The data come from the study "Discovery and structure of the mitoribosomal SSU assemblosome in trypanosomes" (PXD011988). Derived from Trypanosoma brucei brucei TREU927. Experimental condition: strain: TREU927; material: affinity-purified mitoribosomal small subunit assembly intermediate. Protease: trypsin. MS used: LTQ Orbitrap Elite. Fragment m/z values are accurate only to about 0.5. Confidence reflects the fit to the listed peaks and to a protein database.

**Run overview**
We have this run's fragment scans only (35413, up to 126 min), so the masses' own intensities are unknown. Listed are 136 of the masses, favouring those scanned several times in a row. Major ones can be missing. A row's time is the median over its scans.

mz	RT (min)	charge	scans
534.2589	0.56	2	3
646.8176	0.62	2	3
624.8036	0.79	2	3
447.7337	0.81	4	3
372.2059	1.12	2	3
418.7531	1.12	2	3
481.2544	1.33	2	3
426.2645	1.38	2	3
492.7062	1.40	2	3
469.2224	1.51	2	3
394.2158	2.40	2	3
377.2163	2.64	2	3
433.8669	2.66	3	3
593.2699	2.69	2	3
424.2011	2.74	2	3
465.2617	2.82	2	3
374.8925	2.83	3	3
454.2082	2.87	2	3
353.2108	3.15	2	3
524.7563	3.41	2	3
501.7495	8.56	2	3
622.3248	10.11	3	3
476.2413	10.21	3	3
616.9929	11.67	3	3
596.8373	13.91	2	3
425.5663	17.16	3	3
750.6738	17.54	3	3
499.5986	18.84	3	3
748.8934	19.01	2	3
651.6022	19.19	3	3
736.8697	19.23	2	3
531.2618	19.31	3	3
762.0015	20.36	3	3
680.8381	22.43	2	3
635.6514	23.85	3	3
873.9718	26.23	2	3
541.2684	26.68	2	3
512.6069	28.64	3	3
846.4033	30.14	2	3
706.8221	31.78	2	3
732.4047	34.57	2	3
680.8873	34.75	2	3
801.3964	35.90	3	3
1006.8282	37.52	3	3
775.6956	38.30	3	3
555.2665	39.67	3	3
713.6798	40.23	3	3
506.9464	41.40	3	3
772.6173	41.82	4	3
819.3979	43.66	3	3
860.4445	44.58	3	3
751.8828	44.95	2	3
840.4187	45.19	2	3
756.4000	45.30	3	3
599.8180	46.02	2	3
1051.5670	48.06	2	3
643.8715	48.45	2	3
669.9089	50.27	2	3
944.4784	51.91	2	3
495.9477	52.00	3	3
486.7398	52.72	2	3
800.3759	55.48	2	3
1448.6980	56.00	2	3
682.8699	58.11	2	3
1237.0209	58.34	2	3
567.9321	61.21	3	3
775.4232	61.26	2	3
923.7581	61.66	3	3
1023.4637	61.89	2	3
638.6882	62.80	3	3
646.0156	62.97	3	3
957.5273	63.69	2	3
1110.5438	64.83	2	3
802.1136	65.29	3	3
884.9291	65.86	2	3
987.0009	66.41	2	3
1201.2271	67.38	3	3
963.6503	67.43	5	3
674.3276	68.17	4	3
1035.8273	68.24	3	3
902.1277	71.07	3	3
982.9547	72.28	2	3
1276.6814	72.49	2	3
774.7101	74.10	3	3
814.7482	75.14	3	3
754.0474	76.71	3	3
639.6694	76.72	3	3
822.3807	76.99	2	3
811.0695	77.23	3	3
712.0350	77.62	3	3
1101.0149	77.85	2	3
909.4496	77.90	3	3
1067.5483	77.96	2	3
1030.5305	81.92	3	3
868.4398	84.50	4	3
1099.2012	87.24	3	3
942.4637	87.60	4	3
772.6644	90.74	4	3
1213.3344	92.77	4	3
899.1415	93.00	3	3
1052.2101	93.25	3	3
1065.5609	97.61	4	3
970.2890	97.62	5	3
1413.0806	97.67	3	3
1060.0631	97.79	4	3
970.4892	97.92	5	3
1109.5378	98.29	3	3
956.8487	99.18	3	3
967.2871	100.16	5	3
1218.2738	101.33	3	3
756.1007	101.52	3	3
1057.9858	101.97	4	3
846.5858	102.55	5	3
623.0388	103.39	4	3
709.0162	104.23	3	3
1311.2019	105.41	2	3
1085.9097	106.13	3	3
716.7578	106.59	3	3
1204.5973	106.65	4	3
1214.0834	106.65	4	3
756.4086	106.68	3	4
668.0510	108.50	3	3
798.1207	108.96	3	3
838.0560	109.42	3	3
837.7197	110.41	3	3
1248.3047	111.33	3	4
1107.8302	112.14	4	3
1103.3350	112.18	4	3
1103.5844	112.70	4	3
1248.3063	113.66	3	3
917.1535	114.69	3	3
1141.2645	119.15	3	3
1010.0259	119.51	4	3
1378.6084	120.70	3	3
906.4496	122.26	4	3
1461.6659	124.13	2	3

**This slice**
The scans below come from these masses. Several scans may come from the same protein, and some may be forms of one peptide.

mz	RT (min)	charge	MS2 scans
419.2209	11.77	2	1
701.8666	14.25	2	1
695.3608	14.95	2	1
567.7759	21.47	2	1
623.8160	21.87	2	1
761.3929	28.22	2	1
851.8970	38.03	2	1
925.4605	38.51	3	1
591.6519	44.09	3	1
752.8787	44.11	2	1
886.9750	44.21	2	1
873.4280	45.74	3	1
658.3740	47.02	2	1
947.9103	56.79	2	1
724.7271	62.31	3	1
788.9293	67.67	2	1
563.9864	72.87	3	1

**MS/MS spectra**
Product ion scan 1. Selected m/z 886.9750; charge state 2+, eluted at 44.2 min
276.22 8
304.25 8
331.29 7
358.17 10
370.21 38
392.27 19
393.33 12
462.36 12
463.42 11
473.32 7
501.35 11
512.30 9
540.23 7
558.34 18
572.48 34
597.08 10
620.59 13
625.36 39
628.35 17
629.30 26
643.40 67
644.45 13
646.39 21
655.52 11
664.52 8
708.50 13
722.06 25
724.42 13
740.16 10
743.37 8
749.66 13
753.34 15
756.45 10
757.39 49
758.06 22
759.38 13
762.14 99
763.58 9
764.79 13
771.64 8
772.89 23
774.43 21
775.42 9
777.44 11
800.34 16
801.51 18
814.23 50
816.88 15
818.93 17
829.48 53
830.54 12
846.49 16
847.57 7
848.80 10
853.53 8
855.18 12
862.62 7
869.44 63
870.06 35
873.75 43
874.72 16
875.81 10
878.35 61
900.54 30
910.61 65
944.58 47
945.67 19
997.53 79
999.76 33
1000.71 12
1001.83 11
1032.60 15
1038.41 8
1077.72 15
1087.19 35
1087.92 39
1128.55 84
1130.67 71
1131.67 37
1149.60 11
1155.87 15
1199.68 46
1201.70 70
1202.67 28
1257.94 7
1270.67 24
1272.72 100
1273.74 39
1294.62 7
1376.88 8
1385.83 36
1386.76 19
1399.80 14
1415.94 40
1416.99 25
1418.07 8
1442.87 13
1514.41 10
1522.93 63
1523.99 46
Interpretation: HIHLAAWAVQEADALK - very strong
Source protein: Uncharacterized protein (Tb06.2N9.480, Q584Y2)
Peak identities: 331.29 [y3], 646.39 [y6], 774.43 [y7], 944.58 [y9], 1130.67 [y10], 1201.70 [y11], 1272.72 [y12], 1385.83 [y13], 1522.93 [y14], 762.14 [y14++], 501.35 [b4], 572.48 [b5], 643.40 [b6], 829.48 [b7], 900.54 [b8], 999.76 [b9], 664.52 [b12++], 1442.87 [b13], 722.06 [b13++], 814.23 [b15++], 756.45 [y7-H2O], 370.21 [b3-H2O], 625.36 [b6-H2O], 473.32 [a4], 801.51 [a7], 878.35 [prec-H2O++], 644.45 [b6 iso1], 775.42 [y7 iso1], 830.54 [b7 iso1], 945.67 [y9 iso1], 1000.71 [b9 iso1], 1131.67 [y10 iso1], 1202.67 [y11 iso1], 1273.74 [y12 iso1], 1386.76 [y13 iso1], 1523.99 [y14 iso1]

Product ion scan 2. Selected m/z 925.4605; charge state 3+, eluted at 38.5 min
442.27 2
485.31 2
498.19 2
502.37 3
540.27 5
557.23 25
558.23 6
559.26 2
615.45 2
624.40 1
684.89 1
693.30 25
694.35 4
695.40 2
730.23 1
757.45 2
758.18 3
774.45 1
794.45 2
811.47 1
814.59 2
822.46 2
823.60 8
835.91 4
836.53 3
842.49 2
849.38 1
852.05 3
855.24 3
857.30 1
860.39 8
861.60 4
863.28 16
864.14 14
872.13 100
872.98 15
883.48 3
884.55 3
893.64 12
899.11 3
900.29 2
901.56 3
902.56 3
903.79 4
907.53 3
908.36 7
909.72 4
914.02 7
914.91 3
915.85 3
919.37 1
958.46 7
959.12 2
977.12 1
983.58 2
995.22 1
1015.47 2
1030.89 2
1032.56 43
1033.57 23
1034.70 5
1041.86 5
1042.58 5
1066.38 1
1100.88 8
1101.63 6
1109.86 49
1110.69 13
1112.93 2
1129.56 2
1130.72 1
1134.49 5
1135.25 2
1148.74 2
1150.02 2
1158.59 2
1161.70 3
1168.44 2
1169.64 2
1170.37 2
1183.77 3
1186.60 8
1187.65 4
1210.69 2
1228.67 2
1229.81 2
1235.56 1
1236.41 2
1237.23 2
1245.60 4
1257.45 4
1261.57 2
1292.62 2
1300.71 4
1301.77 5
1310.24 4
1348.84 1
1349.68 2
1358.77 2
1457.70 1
Interpretation: REVGDSSELGVVRENDIPEGQVFSR - very strong
Source protein: Uncharacterized protein (Tb06.2N9.480, Q584Y2)
Peak identities: 693.30 [y6], 1032.56 [y9], 1261.57 [y11], 823.60 [y14++], 1109.86 [y20++], 557.23 [b5], 860.39 [b8], 1228.67 [b12], 757.45 [b14++], 872.13 [b16++], 1183.77 [b22++], 1186.60 [y22-H2O++], 540.27 [b5-NH3], 863.28 [b16-H2O++ or b16-NH3++], 558.23 [b5 iso1], 694.35 [y6 iso1], 1033.57 [y9 iso1], 1229.81 [b12 iso1]

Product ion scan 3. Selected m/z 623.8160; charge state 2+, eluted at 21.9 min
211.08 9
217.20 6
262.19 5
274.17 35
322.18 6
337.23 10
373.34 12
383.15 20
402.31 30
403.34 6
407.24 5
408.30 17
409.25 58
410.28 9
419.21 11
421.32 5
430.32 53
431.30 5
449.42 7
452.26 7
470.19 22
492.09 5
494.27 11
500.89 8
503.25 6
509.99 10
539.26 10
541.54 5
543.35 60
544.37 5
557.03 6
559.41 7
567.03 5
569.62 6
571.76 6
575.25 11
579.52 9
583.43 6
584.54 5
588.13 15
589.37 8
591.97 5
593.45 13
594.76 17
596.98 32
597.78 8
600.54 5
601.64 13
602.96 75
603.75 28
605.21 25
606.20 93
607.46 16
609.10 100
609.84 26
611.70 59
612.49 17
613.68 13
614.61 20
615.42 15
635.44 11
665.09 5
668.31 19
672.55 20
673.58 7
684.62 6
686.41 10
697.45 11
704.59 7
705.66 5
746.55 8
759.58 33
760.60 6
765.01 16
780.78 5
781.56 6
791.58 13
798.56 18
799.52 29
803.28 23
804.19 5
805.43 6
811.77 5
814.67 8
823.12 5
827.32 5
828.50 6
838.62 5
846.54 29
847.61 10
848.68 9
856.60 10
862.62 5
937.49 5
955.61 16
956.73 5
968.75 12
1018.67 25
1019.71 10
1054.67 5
Interpretation: EVGDSSELGVVR - very strong
Source protein: Uncharacterized protein (Tb06.2N9.480, Q584Y2)
Peak identities: 274.17 [y2], 373.34 [y3], 430.32 [y4], 543.35 [y5], 672.55 [y6], 759.58 [y7], 846.54 [y8], 1018.67 [y10], 509.99 [y10++], 575.25 [b6], 828.50 [y8-H2O], 211.08 [b2-H2O], 383.15 [b4-H2O], 470.19 [b5-H2O], 686.41 [b7-H2O], 799.52 [b8-H2O], 955.61 [b10-H2O], 1054.67 [b11-H2O], 431.30 [y4 iso1], 544.37 [y5 iso1], 673.58 [y6 iso1], 760.60 [y7 iso1], 847.61 [y8 iso1], 956.73 [b10-H2O iso1], 1019.71 [y10 iso1]

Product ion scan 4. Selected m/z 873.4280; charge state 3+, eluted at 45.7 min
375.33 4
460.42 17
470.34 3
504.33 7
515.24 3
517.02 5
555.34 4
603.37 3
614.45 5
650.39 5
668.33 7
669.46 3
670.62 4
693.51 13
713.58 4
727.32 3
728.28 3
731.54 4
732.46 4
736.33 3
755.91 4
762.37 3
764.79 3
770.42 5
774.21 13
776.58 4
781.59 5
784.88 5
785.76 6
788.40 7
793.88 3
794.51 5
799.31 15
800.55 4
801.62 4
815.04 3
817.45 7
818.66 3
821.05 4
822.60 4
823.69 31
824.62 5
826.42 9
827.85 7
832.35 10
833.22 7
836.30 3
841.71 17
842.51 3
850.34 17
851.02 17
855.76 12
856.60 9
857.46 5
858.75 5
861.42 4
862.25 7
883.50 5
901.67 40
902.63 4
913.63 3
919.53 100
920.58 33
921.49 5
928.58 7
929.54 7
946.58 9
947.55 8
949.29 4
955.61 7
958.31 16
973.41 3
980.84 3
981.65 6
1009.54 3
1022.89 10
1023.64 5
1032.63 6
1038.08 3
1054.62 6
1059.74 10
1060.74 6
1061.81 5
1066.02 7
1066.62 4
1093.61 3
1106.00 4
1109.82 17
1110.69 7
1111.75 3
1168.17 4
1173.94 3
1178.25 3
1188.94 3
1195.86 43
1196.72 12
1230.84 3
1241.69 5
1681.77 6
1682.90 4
Relative to scan 2, the neutral mass is about 156.10 Da lighter. The peaks in common include scan 2's y6, y9, y14++ and y20++. Shifted by that mass, divided by the ion's charge: scan 2's b16++ to 793.88 (b15++ here).
Interpretation: EVGDSSELGVVRENDIPEGQVFSR - very strong
Source protein: Uncharacterized protein (Tb06.2N9.480, Q584Y2)
Peak identities: 693.51 [y6], 919.53 [y8], 460.42 [y8++], 1032.63 [y9], 774.21 [y13++], 823.69 [y14++], 901.67 [y16++], 958.31 [y17++], 1022.89 [y18++], 1066.02 [y19++], 1109.82 [y20++], 1195.86 [y22++], 817.45 [b8], 973.41 [b10], 736.33 [b14++], 793.88 [b15++], 850.34 [b16++], 799.31 [b8-H2O], 920.58 [y8 iso1]

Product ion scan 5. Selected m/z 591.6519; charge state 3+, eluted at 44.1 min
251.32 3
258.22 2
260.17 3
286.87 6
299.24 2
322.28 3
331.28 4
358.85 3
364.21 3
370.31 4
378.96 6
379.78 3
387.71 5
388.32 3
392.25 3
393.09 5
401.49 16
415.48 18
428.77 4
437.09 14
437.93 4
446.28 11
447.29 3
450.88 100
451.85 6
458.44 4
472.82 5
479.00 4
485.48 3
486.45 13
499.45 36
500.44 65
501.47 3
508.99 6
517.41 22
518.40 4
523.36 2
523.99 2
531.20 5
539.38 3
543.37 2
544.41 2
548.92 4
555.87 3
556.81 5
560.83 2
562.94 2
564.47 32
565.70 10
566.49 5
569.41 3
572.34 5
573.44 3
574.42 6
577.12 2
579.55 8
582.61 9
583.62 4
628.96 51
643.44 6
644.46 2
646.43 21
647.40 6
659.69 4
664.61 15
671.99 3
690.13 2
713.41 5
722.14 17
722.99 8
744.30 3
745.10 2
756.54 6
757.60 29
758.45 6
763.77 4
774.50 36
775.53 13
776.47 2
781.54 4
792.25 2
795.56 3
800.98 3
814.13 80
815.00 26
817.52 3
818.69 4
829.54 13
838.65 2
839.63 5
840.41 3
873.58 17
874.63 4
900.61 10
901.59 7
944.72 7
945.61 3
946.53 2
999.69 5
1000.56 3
The same neutral mass as scan 1, at another charge and at about the same time. The peaks in common include scan 1's b8, b9, b12++, b13++, b15++, y3, y6 and y7.
Interpretation: HIHLAAWAVQEADALK - very strong
Source protein: Uncharacterized protein (Tb06.2N9.480, Q584Y2)
Peak identities: 331.28 [y3], 446.28 [y4], 517.41 [y5], 646.43 [y6], 774.50 [y7], 873.58 [y8], 388.32 [b3], 572.34 [b5], 643.44 [b6], 829.54 [b7], 415.48 [b7++], 900.61 [b8], 450.88 [b8++], 999.69 [b9], 500.44 [b9++], 564.47 [b10++], 628.96 [b11++], 664.61 [b12++], 722.14 [b13++], 757.60 [b14++], 814.13 [b15++], 370.31 [b3-H2O], 447.29 [y4 iso1], 518.40 [y5 iso1], 644.46 [b6 iso1], 647.40 [y6 iso1], 775.53 [y7 iso1], 874.63 [y8 iso1], 901.59 [b8 iso1], 1000.56 [b9 iso1]

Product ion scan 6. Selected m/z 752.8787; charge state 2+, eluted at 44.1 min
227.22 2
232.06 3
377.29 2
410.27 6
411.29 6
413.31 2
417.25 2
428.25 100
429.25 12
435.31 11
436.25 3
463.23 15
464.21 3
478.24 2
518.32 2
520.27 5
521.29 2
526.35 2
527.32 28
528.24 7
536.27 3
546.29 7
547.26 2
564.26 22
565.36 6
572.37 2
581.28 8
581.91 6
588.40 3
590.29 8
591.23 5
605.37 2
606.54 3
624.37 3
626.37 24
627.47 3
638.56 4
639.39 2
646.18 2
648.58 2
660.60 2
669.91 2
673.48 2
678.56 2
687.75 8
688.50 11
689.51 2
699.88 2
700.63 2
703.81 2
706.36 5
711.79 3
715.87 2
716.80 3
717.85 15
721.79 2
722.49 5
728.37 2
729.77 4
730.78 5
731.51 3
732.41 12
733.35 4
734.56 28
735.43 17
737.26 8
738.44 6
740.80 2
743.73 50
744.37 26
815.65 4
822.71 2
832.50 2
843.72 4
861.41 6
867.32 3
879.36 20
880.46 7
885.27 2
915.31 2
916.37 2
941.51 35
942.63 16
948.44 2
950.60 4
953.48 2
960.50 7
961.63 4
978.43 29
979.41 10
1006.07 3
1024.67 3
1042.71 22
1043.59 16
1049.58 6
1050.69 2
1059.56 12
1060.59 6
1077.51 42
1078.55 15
Interpretation: [Gln->pyro-Glu]-QVDHTWEVVPVGR - very strong
Source protein: Uncharacterized protein (Tb06.2N9.480, Q584Y2)
Peak identities: 232.06 [y2], 428.25 [y4], 527.32 [y5], 626.37 [y6], 941.51 [y8], 1042.71 [y9], 590.29 [y10++], 463.23 [b4], 564.26 [b5], 879.36 [b7], 978.43 [b8], 1077.51 [b9], 410.27 [y4-H2O], 581.28 [y10-H2O++], 688.50 [y12-H2O++], 546.29 [b5-H2O], 861.41 [b7-H2O], 960.50 [b8-H2O], 1059.56 [b9-H2O], 536.27 [a5], 743.73 [prec-H2O++], 429.25 [y4 iso1], 464.21 [b4 iso1], 528.24 [y5 iso1], 565.36 [b5 iso1], 627.47 [y6 iso1], 880.46 [b7 iso1], 942.63 [y8 iso1], 961.63 [b8-H2O iso1], 979.41 [b8 iso1], 1043.59 [y9 iso1], 1060.59 [b9-H2O iso1], 1078.55 [b9 iso1]

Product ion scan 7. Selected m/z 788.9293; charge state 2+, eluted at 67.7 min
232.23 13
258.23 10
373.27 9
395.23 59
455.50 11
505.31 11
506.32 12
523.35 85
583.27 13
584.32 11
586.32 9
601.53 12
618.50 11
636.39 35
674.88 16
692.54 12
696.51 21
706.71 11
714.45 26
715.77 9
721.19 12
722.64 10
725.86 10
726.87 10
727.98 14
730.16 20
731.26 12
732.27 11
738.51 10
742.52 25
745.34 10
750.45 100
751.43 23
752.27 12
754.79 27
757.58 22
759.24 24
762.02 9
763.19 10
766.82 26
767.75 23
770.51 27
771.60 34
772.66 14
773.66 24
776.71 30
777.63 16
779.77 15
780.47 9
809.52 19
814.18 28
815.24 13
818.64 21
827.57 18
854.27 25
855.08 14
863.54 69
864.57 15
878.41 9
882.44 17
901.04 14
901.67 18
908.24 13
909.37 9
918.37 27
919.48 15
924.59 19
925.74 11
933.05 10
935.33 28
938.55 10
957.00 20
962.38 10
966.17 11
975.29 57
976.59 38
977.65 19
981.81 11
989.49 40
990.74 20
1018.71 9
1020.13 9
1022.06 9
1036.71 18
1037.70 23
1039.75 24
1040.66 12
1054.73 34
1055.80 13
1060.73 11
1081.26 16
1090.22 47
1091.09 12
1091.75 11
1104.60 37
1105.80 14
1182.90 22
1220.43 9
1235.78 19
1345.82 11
Interpretation: EVLMQLLNIQYGR - very strong
Source protein: Mitochondrial membrane-anchored protein domain-containing protein (Tb05.26K5.50, Q57ZY0)
Peak identities: 232.23 [y2], 395.23 [y3], 523.35 [y4], 636.39 [y5], 750.45 [y6], 863.54 [y7], 976.59 [y8], 1104.60 [y9], 1235.78 [y10], 674.88 [y11++], 714.45 [b6], 827.57 [b7], 1054.73 [b9], 1345.82 [b11], 505.31 [y4-H2O], 506.32 [y4-NH3], 583.27 [b5-H2O], 809.52 [b7-H2O], 924.59 [b8-NH3], 751.43 [y6 iso1], 864.57 [y7 iso1], 925.74 [b8-NH3 iso1], 977.65 [y8 iso1], 1055.80 [b9 iso1]

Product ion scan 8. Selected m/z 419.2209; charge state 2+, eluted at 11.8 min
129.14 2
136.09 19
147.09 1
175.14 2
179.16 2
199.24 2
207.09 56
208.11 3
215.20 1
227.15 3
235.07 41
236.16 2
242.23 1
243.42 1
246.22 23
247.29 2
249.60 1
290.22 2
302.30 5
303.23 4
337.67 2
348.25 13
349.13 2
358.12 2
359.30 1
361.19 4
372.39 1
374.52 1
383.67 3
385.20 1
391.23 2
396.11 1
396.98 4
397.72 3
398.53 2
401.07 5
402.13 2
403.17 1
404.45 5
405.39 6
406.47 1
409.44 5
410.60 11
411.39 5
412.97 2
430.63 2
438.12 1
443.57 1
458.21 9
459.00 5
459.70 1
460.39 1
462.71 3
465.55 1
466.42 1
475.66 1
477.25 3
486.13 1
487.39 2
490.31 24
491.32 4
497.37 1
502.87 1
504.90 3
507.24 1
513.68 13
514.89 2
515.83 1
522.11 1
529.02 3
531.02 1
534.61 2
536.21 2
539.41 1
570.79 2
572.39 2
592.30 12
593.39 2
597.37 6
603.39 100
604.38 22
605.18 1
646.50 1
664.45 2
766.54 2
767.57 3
Interpretation: AYIEDVK - very strong
Source protein: Uncharacterized protein (Tb06.2N9.480, Q584Y2)
Peak identities: 246.22 [y2], 361.19 [y3], 490.31 [y4], 603.39 [y5], 302.30 [y5++], 766.54 [y6], 235.07 [b2], 348.25 [b3], 477.25 [b4], 592.30 [b5], 129.14 [y1-H2O], 207.09 [a2], 136.09 [imm. Y], 491.32 [y4 iso1], 593.39 [b5 iso1], 604.38 [y5 iso1]

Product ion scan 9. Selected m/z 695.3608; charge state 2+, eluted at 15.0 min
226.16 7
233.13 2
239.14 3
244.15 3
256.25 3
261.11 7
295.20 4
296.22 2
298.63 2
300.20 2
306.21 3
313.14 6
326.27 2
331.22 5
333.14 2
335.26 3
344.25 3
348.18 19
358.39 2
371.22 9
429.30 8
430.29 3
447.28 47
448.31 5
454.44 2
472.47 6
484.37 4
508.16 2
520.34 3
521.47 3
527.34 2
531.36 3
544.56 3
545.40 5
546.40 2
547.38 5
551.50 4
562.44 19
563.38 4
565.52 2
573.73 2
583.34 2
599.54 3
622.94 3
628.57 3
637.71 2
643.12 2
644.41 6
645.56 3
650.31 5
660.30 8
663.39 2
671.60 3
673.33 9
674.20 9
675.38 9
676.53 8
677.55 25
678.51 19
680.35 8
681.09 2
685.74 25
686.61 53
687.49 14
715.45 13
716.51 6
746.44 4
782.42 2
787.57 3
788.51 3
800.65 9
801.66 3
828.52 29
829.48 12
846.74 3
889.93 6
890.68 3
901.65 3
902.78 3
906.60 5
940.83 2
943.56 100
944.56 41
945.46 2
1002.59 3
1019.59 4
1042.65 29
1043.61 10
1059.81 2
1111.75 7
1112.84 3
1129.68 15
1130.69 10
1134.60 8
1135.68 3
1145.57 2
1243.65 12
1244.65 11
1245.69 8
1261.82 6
Interpretation: VRDIC[Carbamidomethyl]AIDVSNK - very strong
Source protein: Uncharacterized protein (Tb06.2N9.480, Q584Y2)
Peak identities: 348.18 [y3], 447.28 [y4], 562.44 [y5], 675.38 [y6], 746.44 [y7], 906.60 [y8], 1019.59 [y9], 1134.60 [y10], 256.25 [b2], 371.22 [b3], 484.37 [b4], 644.41 [b5], 715.45 [b6], 828.52 [b7], 943.56 [b8], 1042.65 [b9], 1129.68 [b10], 1243.65 [b11], 331.22 [y3-NH3], 429.30 [y4-H2O], 545.40 [y5-NH3], 1002.59 [y9-NH3], 239.14 [b2-NH3], 686.61 [prec-H2O++], 448.31 [y4 iso1], 563.38 [y5 iso1], 645.56 [b5 iso1], 716.51 [b6 iso1], 829.48 [b7 iso1], 944.56 [b8 iso1], 1043.61 [b9 iso1], 1130.69 [b10 iso1], 1135.68 [y10 iso1], 1244.65 [b11 iso1]

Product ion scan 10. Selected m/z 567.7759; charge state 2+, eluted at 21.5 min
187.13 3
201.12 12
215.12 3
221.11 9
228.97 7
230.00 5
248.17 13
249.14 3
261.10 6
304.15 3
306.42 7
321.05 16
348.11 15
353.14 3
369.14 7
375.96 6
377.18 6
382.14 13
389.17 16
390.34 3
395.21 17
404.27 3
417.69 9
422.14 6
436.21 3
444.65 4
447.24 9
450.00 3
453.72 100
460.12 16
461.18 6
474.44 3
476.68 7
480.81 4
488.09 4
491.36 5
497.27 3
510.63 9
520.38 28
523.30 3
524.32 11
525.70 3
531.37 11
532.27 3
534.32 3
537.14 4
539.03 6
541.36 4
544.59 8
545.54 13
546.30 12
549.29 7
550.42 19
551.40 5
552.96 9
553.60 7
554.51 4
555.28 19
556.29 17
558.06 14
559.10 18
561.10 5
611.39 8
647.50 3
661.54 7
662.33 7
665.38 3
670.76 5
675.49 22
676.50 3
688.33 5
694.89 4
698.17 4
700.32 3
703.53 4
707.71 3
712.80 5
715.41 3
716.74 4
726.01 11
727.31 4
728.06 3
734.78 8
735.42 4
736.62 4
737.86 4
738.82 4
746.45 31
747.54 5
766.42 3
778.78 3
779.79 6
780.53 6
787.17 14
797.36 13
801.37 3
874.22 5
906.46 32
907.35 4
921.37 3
Compared with scan 9, this peptide measures about 255.17 Da lighter. Recurring here: scan 9's y3, y4, y6, y7 and y8. Shifted by that mass: scan 9's b5 to 389.17 (b3 here), b6 to 460.12 (b4 here), b8 to 688.33 (b6 here).
Interpretation: DIC[Carbamidomethyl]AIDVSNK - very strong
Source protein: Uncharacterized protein (Tb06.2N9.480, Q584Y2)
Peak identities: 261.10 [y2], 348.11 [y3], 447.24 [y4], 675.49 [y6], 746.45 [y7], 906.46 [y8], 453.72 [y8++], 510.63 [y9++], 389.17 [b3], 460.12 [b4], 688.33 [b6], 555.28 [b5-H2O], 201.12 [a2], 559.10 [prec-H2O++], 390.34 [b3 iso1], 461.18 [b4 iso1], 676.50 [y6 iso1], 747.54 [y7 iso1], 907.35 [y8 iso1]

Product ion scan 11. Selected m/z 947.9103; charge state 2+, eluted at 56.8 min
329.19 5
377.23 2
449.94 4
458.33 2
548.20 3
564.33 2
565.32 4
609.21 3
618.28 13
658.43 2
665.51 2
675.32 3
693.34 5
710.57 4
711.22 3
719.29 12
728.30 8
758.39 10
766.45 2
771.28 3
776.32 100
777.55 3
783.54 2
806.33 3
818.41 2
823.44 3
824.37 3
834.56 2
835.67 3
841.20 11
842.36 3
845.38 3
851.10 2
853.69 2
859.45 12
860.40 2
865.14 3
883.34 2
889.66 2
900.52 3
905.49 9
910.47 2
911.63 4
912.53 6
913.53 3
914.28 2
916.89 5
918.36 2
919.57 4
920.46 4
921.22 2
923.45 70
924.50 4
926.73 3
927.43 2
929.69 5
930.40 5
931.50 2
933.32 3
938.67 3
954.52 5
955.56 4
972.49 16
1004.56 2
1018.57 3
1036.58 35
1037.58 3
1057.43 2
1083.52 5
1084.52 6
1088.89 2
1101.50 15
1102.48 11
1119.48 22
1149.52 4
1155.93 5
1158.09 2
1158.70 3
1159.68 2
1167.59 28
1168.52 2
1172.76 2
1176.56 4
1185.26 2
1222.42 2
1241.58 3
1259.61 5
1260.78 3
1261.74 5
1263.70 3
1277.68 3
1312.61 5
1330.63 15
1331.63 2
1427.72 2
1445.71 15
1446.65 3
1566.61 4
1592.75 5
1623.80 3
Interpretation: TSNFDYMLFGTC[Carbamidomethyl]EGPR - very strong
Source protein: Uncharacterized protein (Tb06.2N9.480, Q584Y2)
Peak identities: 329.19 [y3], 458.33 [y4], 618.28 [y5], 719.29 [y6], 776.32 [y7], 923.45 [y8], 1036.58 [y9], 1167.59 [y10], 1330.63 [y11], 1445.71 [y12], 1592.75 [y13], 565.32 [b5], 728.30 [b6], 859.45 [b7], 972.49 [b8], 1119.48 [b9], 1176.56 [b10], 1277.68 [b11], 1566.61 [b13], 1623.80 [b14], 758.39 [y7-H2O], 905.49 [y8-H2O], 1018.57 [y9-H2O], 1149.52 [y10-H2O], 1312.61 [y11-H2O], 1427.72 [y12-H2O], 548.20 [b5-NH3], 711.22 [b6-NH3], 954.52 [b8-H2O], 1101.50 [b9-H2O], 1259.61 [b11-H2O], 860.40 [b7 iso1], 924.50 [y8 iso1], 1037.58 [y9 iso1], 1168.52 [y10 iso1], 1260.78 [b11-H2O iso1], 1331.63 [y11 iso1], 1446.65 [y12 iso1]

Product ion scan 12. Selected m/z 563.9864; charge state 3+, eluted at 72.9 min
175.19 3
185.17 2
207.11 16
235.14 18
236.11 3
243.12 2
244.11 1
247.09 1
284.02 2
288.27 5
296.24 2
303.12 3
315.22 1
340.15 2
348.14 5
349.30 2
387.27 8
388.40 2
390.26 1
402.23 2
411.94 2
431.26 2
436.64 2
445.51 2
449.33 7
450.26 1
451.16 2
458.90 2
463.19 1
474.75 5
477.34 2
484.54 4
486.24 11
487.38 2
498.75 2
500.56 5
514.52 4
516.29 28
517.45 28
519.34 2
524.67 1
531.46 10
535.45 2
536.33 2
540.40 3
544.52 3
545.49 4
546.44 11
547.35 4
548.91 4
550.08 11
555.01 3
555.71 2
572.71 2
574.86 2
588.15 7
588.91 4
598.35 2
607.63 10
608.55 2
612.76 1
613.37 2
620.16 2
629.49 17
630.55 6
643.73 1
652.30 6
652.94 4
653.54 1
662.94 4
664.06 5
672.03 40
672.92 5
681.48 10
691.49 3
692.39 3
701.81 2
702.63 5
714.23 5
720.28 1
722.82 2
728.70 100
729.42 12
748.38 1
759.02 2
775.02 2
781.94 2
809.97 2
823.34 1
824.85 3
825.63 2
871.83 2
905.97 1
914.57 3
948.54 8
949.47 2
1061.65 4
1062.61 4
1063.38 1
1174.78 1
Relative to scan 8, the neutral mass is about 852.51 Da heavier. The peaks in common include that scan's b2 and b3. Shifted by that mass, divided by the ion's charge: scan 8's y5++ to 728.70 (y12++ here).
Interpretation: AYIEDVKEILEVLR - very strong
Source protein: Uncharacterized protein (Tb06.2N9.480, Q584Y2)
Peak identities: 175.19 [y1], 288.27 [y2], 387.27 [y3], 516.29 [y4], 629.49 [y5], 500.56 [y8++], 550.08 [y9++], 607.63 [y10++], 672.03 [y11++], 728.70 [y12++], 486.24 [y12+++], 809.97 [y13++], 235.14 [b2], 348.14 [b3], 691.49 [b6], 948.54 [b8], 474.75 [b8++], 1061.65 [b9], 531.46 [b9++], 207.11 [a2], 388.40 [y3 iso1], 630.55 [y5 iso1], 949.47 [b8 iso1]

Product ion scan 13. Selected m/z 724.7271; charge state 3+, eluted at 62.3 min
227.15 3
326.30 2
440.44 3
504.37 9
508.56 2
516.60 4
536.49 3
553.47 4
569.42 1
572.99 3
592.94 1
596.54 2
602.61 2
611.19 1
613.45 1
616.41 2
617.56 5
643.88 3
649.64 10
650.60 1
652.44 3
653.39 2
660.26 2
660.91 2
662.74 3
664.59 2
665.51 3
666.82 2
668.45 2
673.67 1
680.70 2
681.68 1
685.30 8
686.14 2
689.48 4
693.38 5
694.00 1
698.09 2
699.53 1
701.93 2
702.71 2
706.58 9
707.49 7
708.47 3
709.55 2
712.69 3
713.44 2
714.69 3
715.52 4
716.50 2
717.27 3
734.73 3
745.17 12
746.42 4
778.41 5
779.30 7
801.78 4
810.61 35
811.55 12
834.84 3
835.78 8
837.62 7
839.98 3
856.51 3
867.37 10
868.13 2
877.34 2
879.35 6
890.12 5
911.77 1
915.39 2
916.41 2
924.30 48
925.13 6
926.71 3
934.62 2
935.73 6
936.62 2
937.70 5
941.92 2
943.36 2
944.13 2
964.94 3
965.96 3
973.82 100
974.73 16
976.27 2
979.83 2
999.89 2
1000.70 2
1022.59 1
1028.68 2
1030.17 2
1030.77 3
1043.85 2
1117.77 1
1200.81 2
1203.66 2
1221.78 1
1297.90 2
Interpretation: IIVNLMQESLREELSLER - very strong
Source protein: Uncharacterized protein (Tb06.2N9.480, Q584Y2)
Peak identities: 504.37 [y4], 746.42 [y6], 745.17 [y12++], 810.61 [y13++], 867.37 [y14++], 924.30 [y15++], 973.82 [y16++], 1030.17 [y17++], 227.15 [b2], 440.44 [b4], 553.47 [b5], 778.41 [b13++], 649.64 [b11++ or y16+++]

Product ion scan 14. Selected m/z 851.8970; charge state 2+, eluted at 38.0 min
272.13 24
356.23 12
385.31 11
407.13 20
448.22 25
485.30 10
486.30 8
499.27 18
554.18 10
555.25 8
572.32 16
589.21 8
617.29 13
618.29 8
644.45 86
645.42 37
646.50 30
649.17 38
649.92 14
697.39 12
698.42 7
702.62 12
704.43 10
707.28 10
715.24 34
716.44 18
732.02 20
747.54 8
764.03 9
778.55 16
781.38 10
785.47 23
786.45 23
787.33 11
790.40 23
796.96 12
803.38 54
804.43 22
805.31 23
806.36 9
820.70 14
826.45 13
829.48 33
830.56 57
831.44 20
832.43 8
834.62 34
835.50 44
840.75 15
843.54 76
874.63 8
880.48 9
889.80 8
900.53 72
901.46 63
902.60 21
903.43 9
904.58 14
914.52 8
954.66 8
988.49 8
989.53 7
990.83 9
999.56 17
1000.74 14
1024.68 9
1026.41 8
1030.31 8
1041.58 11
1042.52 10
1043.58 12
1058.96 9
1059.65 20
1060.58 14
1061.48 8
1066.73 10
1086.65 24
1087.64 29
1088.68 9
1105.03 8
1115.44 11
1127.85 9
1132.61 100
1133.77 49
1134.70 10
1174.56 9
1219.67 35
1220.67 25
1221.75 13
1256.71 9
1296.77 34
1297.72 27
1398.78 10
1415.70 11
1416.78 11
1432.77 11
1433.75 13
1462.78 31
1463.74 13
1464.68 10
Interpretation: C[Carbamidomethyl]MDPLSVANAPVSEGR - very strong
Source protein: Uncharacterized protein (Tb06.2N9.480, Q584Y2)
Peak identities: 448.22 [y4], 644.45 [y6], 715.24 [y7], 829.48 [y8], 900.53 [y9], 999.56 [y10], 1086.65 [y11], 1296.77 [y13], 649.17 [y13++], 407.13 [b3], 617.29 [b5], 704.43 [b6], 803.38 [b7], 874.63 [b8], 988.49 [b9], 1059.65 [b10], 785.47 [b7-H2O], 1041.58 [b10-H2O], 589.21 [a5], 697.39 [y7-H2O or y14-H2O++], 645.42 [y6 iso1], 804.43 [b7 iso1], 1060.58 [b10 iso1], 1297.72 [y13 iso1]

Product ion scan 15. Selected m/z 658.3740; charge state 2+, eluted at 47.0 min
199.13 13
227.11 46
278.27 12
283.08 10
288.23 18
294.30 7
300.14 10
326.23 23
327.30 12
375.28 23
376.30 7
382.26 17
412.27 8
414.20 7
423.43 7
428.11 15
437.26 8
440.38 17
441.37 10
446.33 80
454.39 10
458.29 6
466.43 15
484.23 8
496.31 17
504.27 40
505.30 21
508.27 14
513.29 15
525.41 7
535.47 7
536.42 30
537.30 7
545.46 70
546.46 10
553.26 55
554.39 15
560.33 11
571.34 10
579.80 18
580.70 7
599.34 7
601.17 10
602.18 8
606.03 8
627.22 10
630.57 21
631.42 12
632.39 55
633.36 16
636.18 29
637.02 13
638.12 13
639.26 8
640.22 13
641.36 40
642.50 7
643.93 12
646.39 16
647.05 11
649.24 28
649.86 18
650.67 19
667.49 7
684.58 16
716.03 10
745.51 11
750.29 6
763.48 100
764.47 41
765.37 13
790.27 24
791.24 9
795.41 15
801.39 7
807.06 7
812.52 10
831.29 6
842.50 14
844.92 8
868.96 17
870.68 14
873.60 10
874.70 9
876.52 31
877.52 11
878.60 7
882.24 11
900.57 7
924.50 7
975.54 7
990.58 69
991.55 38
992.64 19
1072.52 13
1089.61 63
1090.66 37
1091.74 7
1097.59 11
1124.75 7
Relative to scan 13, this peptide measures about 856.43 Da lighter. Recurring here: that scan's b2, b4 and b5. Shifted by that mass, divided by the ion's charge: scan 13's y13++ to 382.26 (y6++ here), y16++ to 545.46 (y9++ here).
Interpretation: IIVNLMQESLR - very strong
Source protein: Uncharacterized protein (Tb06.2N9.480, Q584Y2)
Peak identities: 288.23 [y2], 375.28 [y3], 504.27 [y4], 632.39 [y5], 763.48 [y6], 382.26 [y6++], 876.52 [y7], 990.58 [y8], 1089.61 [y9], 545.46 [y9++], 227.11 [b2], 326.23 [b3], 440.38 [b4], 553.26 [b5], 684.58 [b6], 812.52 [b7], 423.43 [b4-NH3], 535.47 [b5-H2O], 536.42 [b5-NH3], 667.49 [b6-NH3], 924.50 [b8-NH3], 1124.75 [b10-NH3], 199.13 [a2], 412.27 [a4], 525.41 [a5], 376.30 [y3 iso1], 537.30 [b5-NH3 iso1], 554.39 [b5 iso1], 633.36 [y5 iso1], 764.47 [y6 iso1], 877.52 [y7 iso1], 991.55 [y8 iso1], 1090.66 [y9 iso1]

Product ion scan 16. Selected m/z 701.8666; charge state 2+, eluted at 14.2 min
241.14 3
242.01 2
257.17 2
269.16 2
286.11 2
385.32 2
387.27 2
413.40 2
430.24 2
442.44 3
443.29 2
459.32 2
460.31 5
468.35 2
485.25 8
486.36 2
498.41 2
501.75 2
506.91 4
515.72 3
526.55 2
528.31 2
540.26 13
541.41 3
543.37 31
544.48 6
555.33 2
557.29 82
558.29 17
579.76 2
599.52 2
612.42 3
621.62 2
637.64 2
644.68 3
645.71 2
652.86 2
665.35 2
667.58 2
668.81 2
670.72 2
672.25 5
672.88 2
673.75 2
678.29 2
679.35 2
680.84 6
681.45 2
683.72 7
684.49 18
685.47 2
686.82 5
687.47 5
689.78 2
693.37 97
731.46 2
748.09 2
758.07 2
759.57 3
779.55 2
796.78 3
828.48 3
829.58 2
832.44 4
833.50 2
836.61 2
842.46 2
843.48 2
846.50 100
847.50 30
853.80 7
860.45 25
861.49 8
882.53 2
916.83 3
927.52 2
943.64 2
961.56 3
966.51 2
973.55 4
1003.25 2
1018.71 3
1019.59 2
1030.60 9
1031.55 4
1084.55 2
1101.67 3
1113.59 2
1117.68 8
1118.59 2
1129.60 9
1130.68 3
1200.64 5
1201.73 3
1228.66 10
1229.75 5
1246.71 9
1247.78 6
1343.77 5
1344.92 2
Compared with scan 3, this peptide measures about 156.10 Da heavier. Shared peaks include scan 3's y5, y7 and y8.
Interpretation: REVGDSSELGVVR - very strong
Source protein: Uncharacterized protein (Tb06.2N9.480, Q584Y2)
Peak identities: 543.37 [y5], 759.57 [y7], 846.50 [y8], 961.56 [y9], 1117.68 [y11], 1246.71 [y12], 557.29 [b5], 860.45 [b8], 973.55 [b9], 1030.60 [b10], 1129.60 [b11], 1228.66 [b12], 828.48 [y8-H2O], 540.26 [b5-NH3], 832.44 [a8], 1200.64 [a12], 541.41 [b5-NH3 iso1], 544.48 [y5 iso1], 558.29 [b5 iso1], 847.50 [y8 iso1], 861.49 [b8 iso1], 1031.55 [b10 iso1], 1118.59 [y11 iso1], 1130.68 [b11 iso1], 1229.75 [b12 iso1], 1247.78 [y12 iso1]

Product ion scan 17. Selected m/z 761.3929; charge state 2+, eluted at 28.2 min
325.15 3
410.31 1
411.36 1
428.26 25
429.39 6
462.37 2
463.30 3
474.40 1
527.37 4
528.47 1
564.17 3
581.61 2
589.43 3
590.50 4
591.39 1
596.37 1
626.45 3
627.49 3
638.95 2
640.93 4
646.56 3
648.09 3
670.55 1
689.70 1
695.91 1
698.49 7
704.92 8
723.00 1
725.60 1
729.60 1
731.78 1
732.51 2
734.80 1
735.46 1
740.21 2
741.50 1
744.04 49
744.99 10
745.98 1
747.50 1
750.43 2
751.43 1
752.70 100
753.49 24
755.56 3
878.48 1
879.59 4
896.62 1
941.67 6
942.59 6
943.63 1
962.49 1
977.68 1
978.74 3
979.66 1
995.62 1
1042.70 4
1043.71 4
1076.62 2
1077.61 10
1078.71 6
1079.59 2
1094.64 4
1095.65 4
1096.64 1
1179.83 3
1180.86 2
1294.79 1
Against scan 6, this peptide measures about 17.03 Da heavier. The peaks in common include that scan's y4, y5, y6, y8, y9 and y10++. Moved by the same mass: that scan's b9 to 1094.64.
Interpretation: QVDHTWEVVPVGR - very strong
Source protein: Uncharacterized protein (Tb06.2N9.480, Q584Y2)
Peak identities: 428.26 [y4], 527.37 [y5], 626.45 [y6], 755.56 [y7], 941.67 [y8], 1042.70 [y9], 1179.83 [y10], 590.50 [y10++], 648.09 [y11++], 1094.64 [b9], 325.15 [b3-H2O], 462.37 [b4-H2O], 463.30 [b4-NH3], 564.17 [b5-NH3], 750.43 [b6-NH3], 879.59 [b7-NH3], 1076.62 [b9-H2O], 1077.61 [b9-NH3], 752.70 [prec-H2O++], 429.39 [y4 iso1], 528.47 [y5 iso1], 751.43 [b6-NH3 iso1], 1078.71 [b9-NH3 iso1], 1180.86 [y10 iso1]

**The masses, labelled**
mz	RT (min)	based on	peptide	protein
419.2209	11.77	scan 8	AYIEDVK	Tb06.2N9.480
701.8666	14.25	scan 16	REVGDSSELGVVR	Tb06.2N9.480
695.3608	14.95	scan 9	VRDIC[Carbamidomethyl]AIDVSNK	Tb06.2N9.480
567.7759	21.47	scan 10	DIC[Carbamidomethyl]AIDVSNK	Tb06.2N9.480
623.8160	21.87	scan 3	EVGDSSELGVVR	Tb06.2N9.480
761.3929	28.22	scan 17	QVDHTWEVVPVGR	Tb06.2N9.480
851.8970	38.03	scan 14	C[Carbamidomethyl]MDPLSVANAPVSEGR	Tb06.2N9.480
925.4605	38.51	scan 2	REVGDSSELGVVRENDIPEGQVFSR	Tb06.2N9.480
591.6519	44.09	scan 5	HIHLAAWAVQEADALK	Tb06.2N9.480
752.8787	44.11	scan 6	[Gln->pyro-Glu]-QVDHTWEVVPVGR	Tb06.2N9.480
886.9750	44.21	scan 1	HIHLAAWAVQEADALK	Tb06.2N9.480
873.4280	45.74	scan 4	EVGDSSELGVVRENDIPEGQVFSR	Tb06.2N9.480
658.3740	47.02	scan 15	IIVNLMQESLR	Tb06.2N9.480
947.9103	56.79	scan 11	TSNFDYMLFGTC[Carbamidomethyl]EGPR	Tb06.2N9.480
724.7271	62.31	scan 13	IIVNLMQESLREELSLER	Tb06.2N9.480
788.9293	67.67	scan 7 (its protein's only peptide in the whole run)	EVLMQLLNIQYGR	Tb05.26K5.50 (rests on one peptide)
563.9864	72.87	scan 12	AYIEDVKEILEVLR	Tb06.2N9.480

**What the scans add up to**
- Scans 1, 2, 3, 4, 5, 6, 8, 9, 10, 11, 12, 13, 14, 15, 16 and 17: 14 peptides of Uncharacterized protein (Tb06.2N9.480, Q584Y2). These scans cover residues 97-121, 195-208, 212-255, 264-294 and 301-316 of its 349 residues.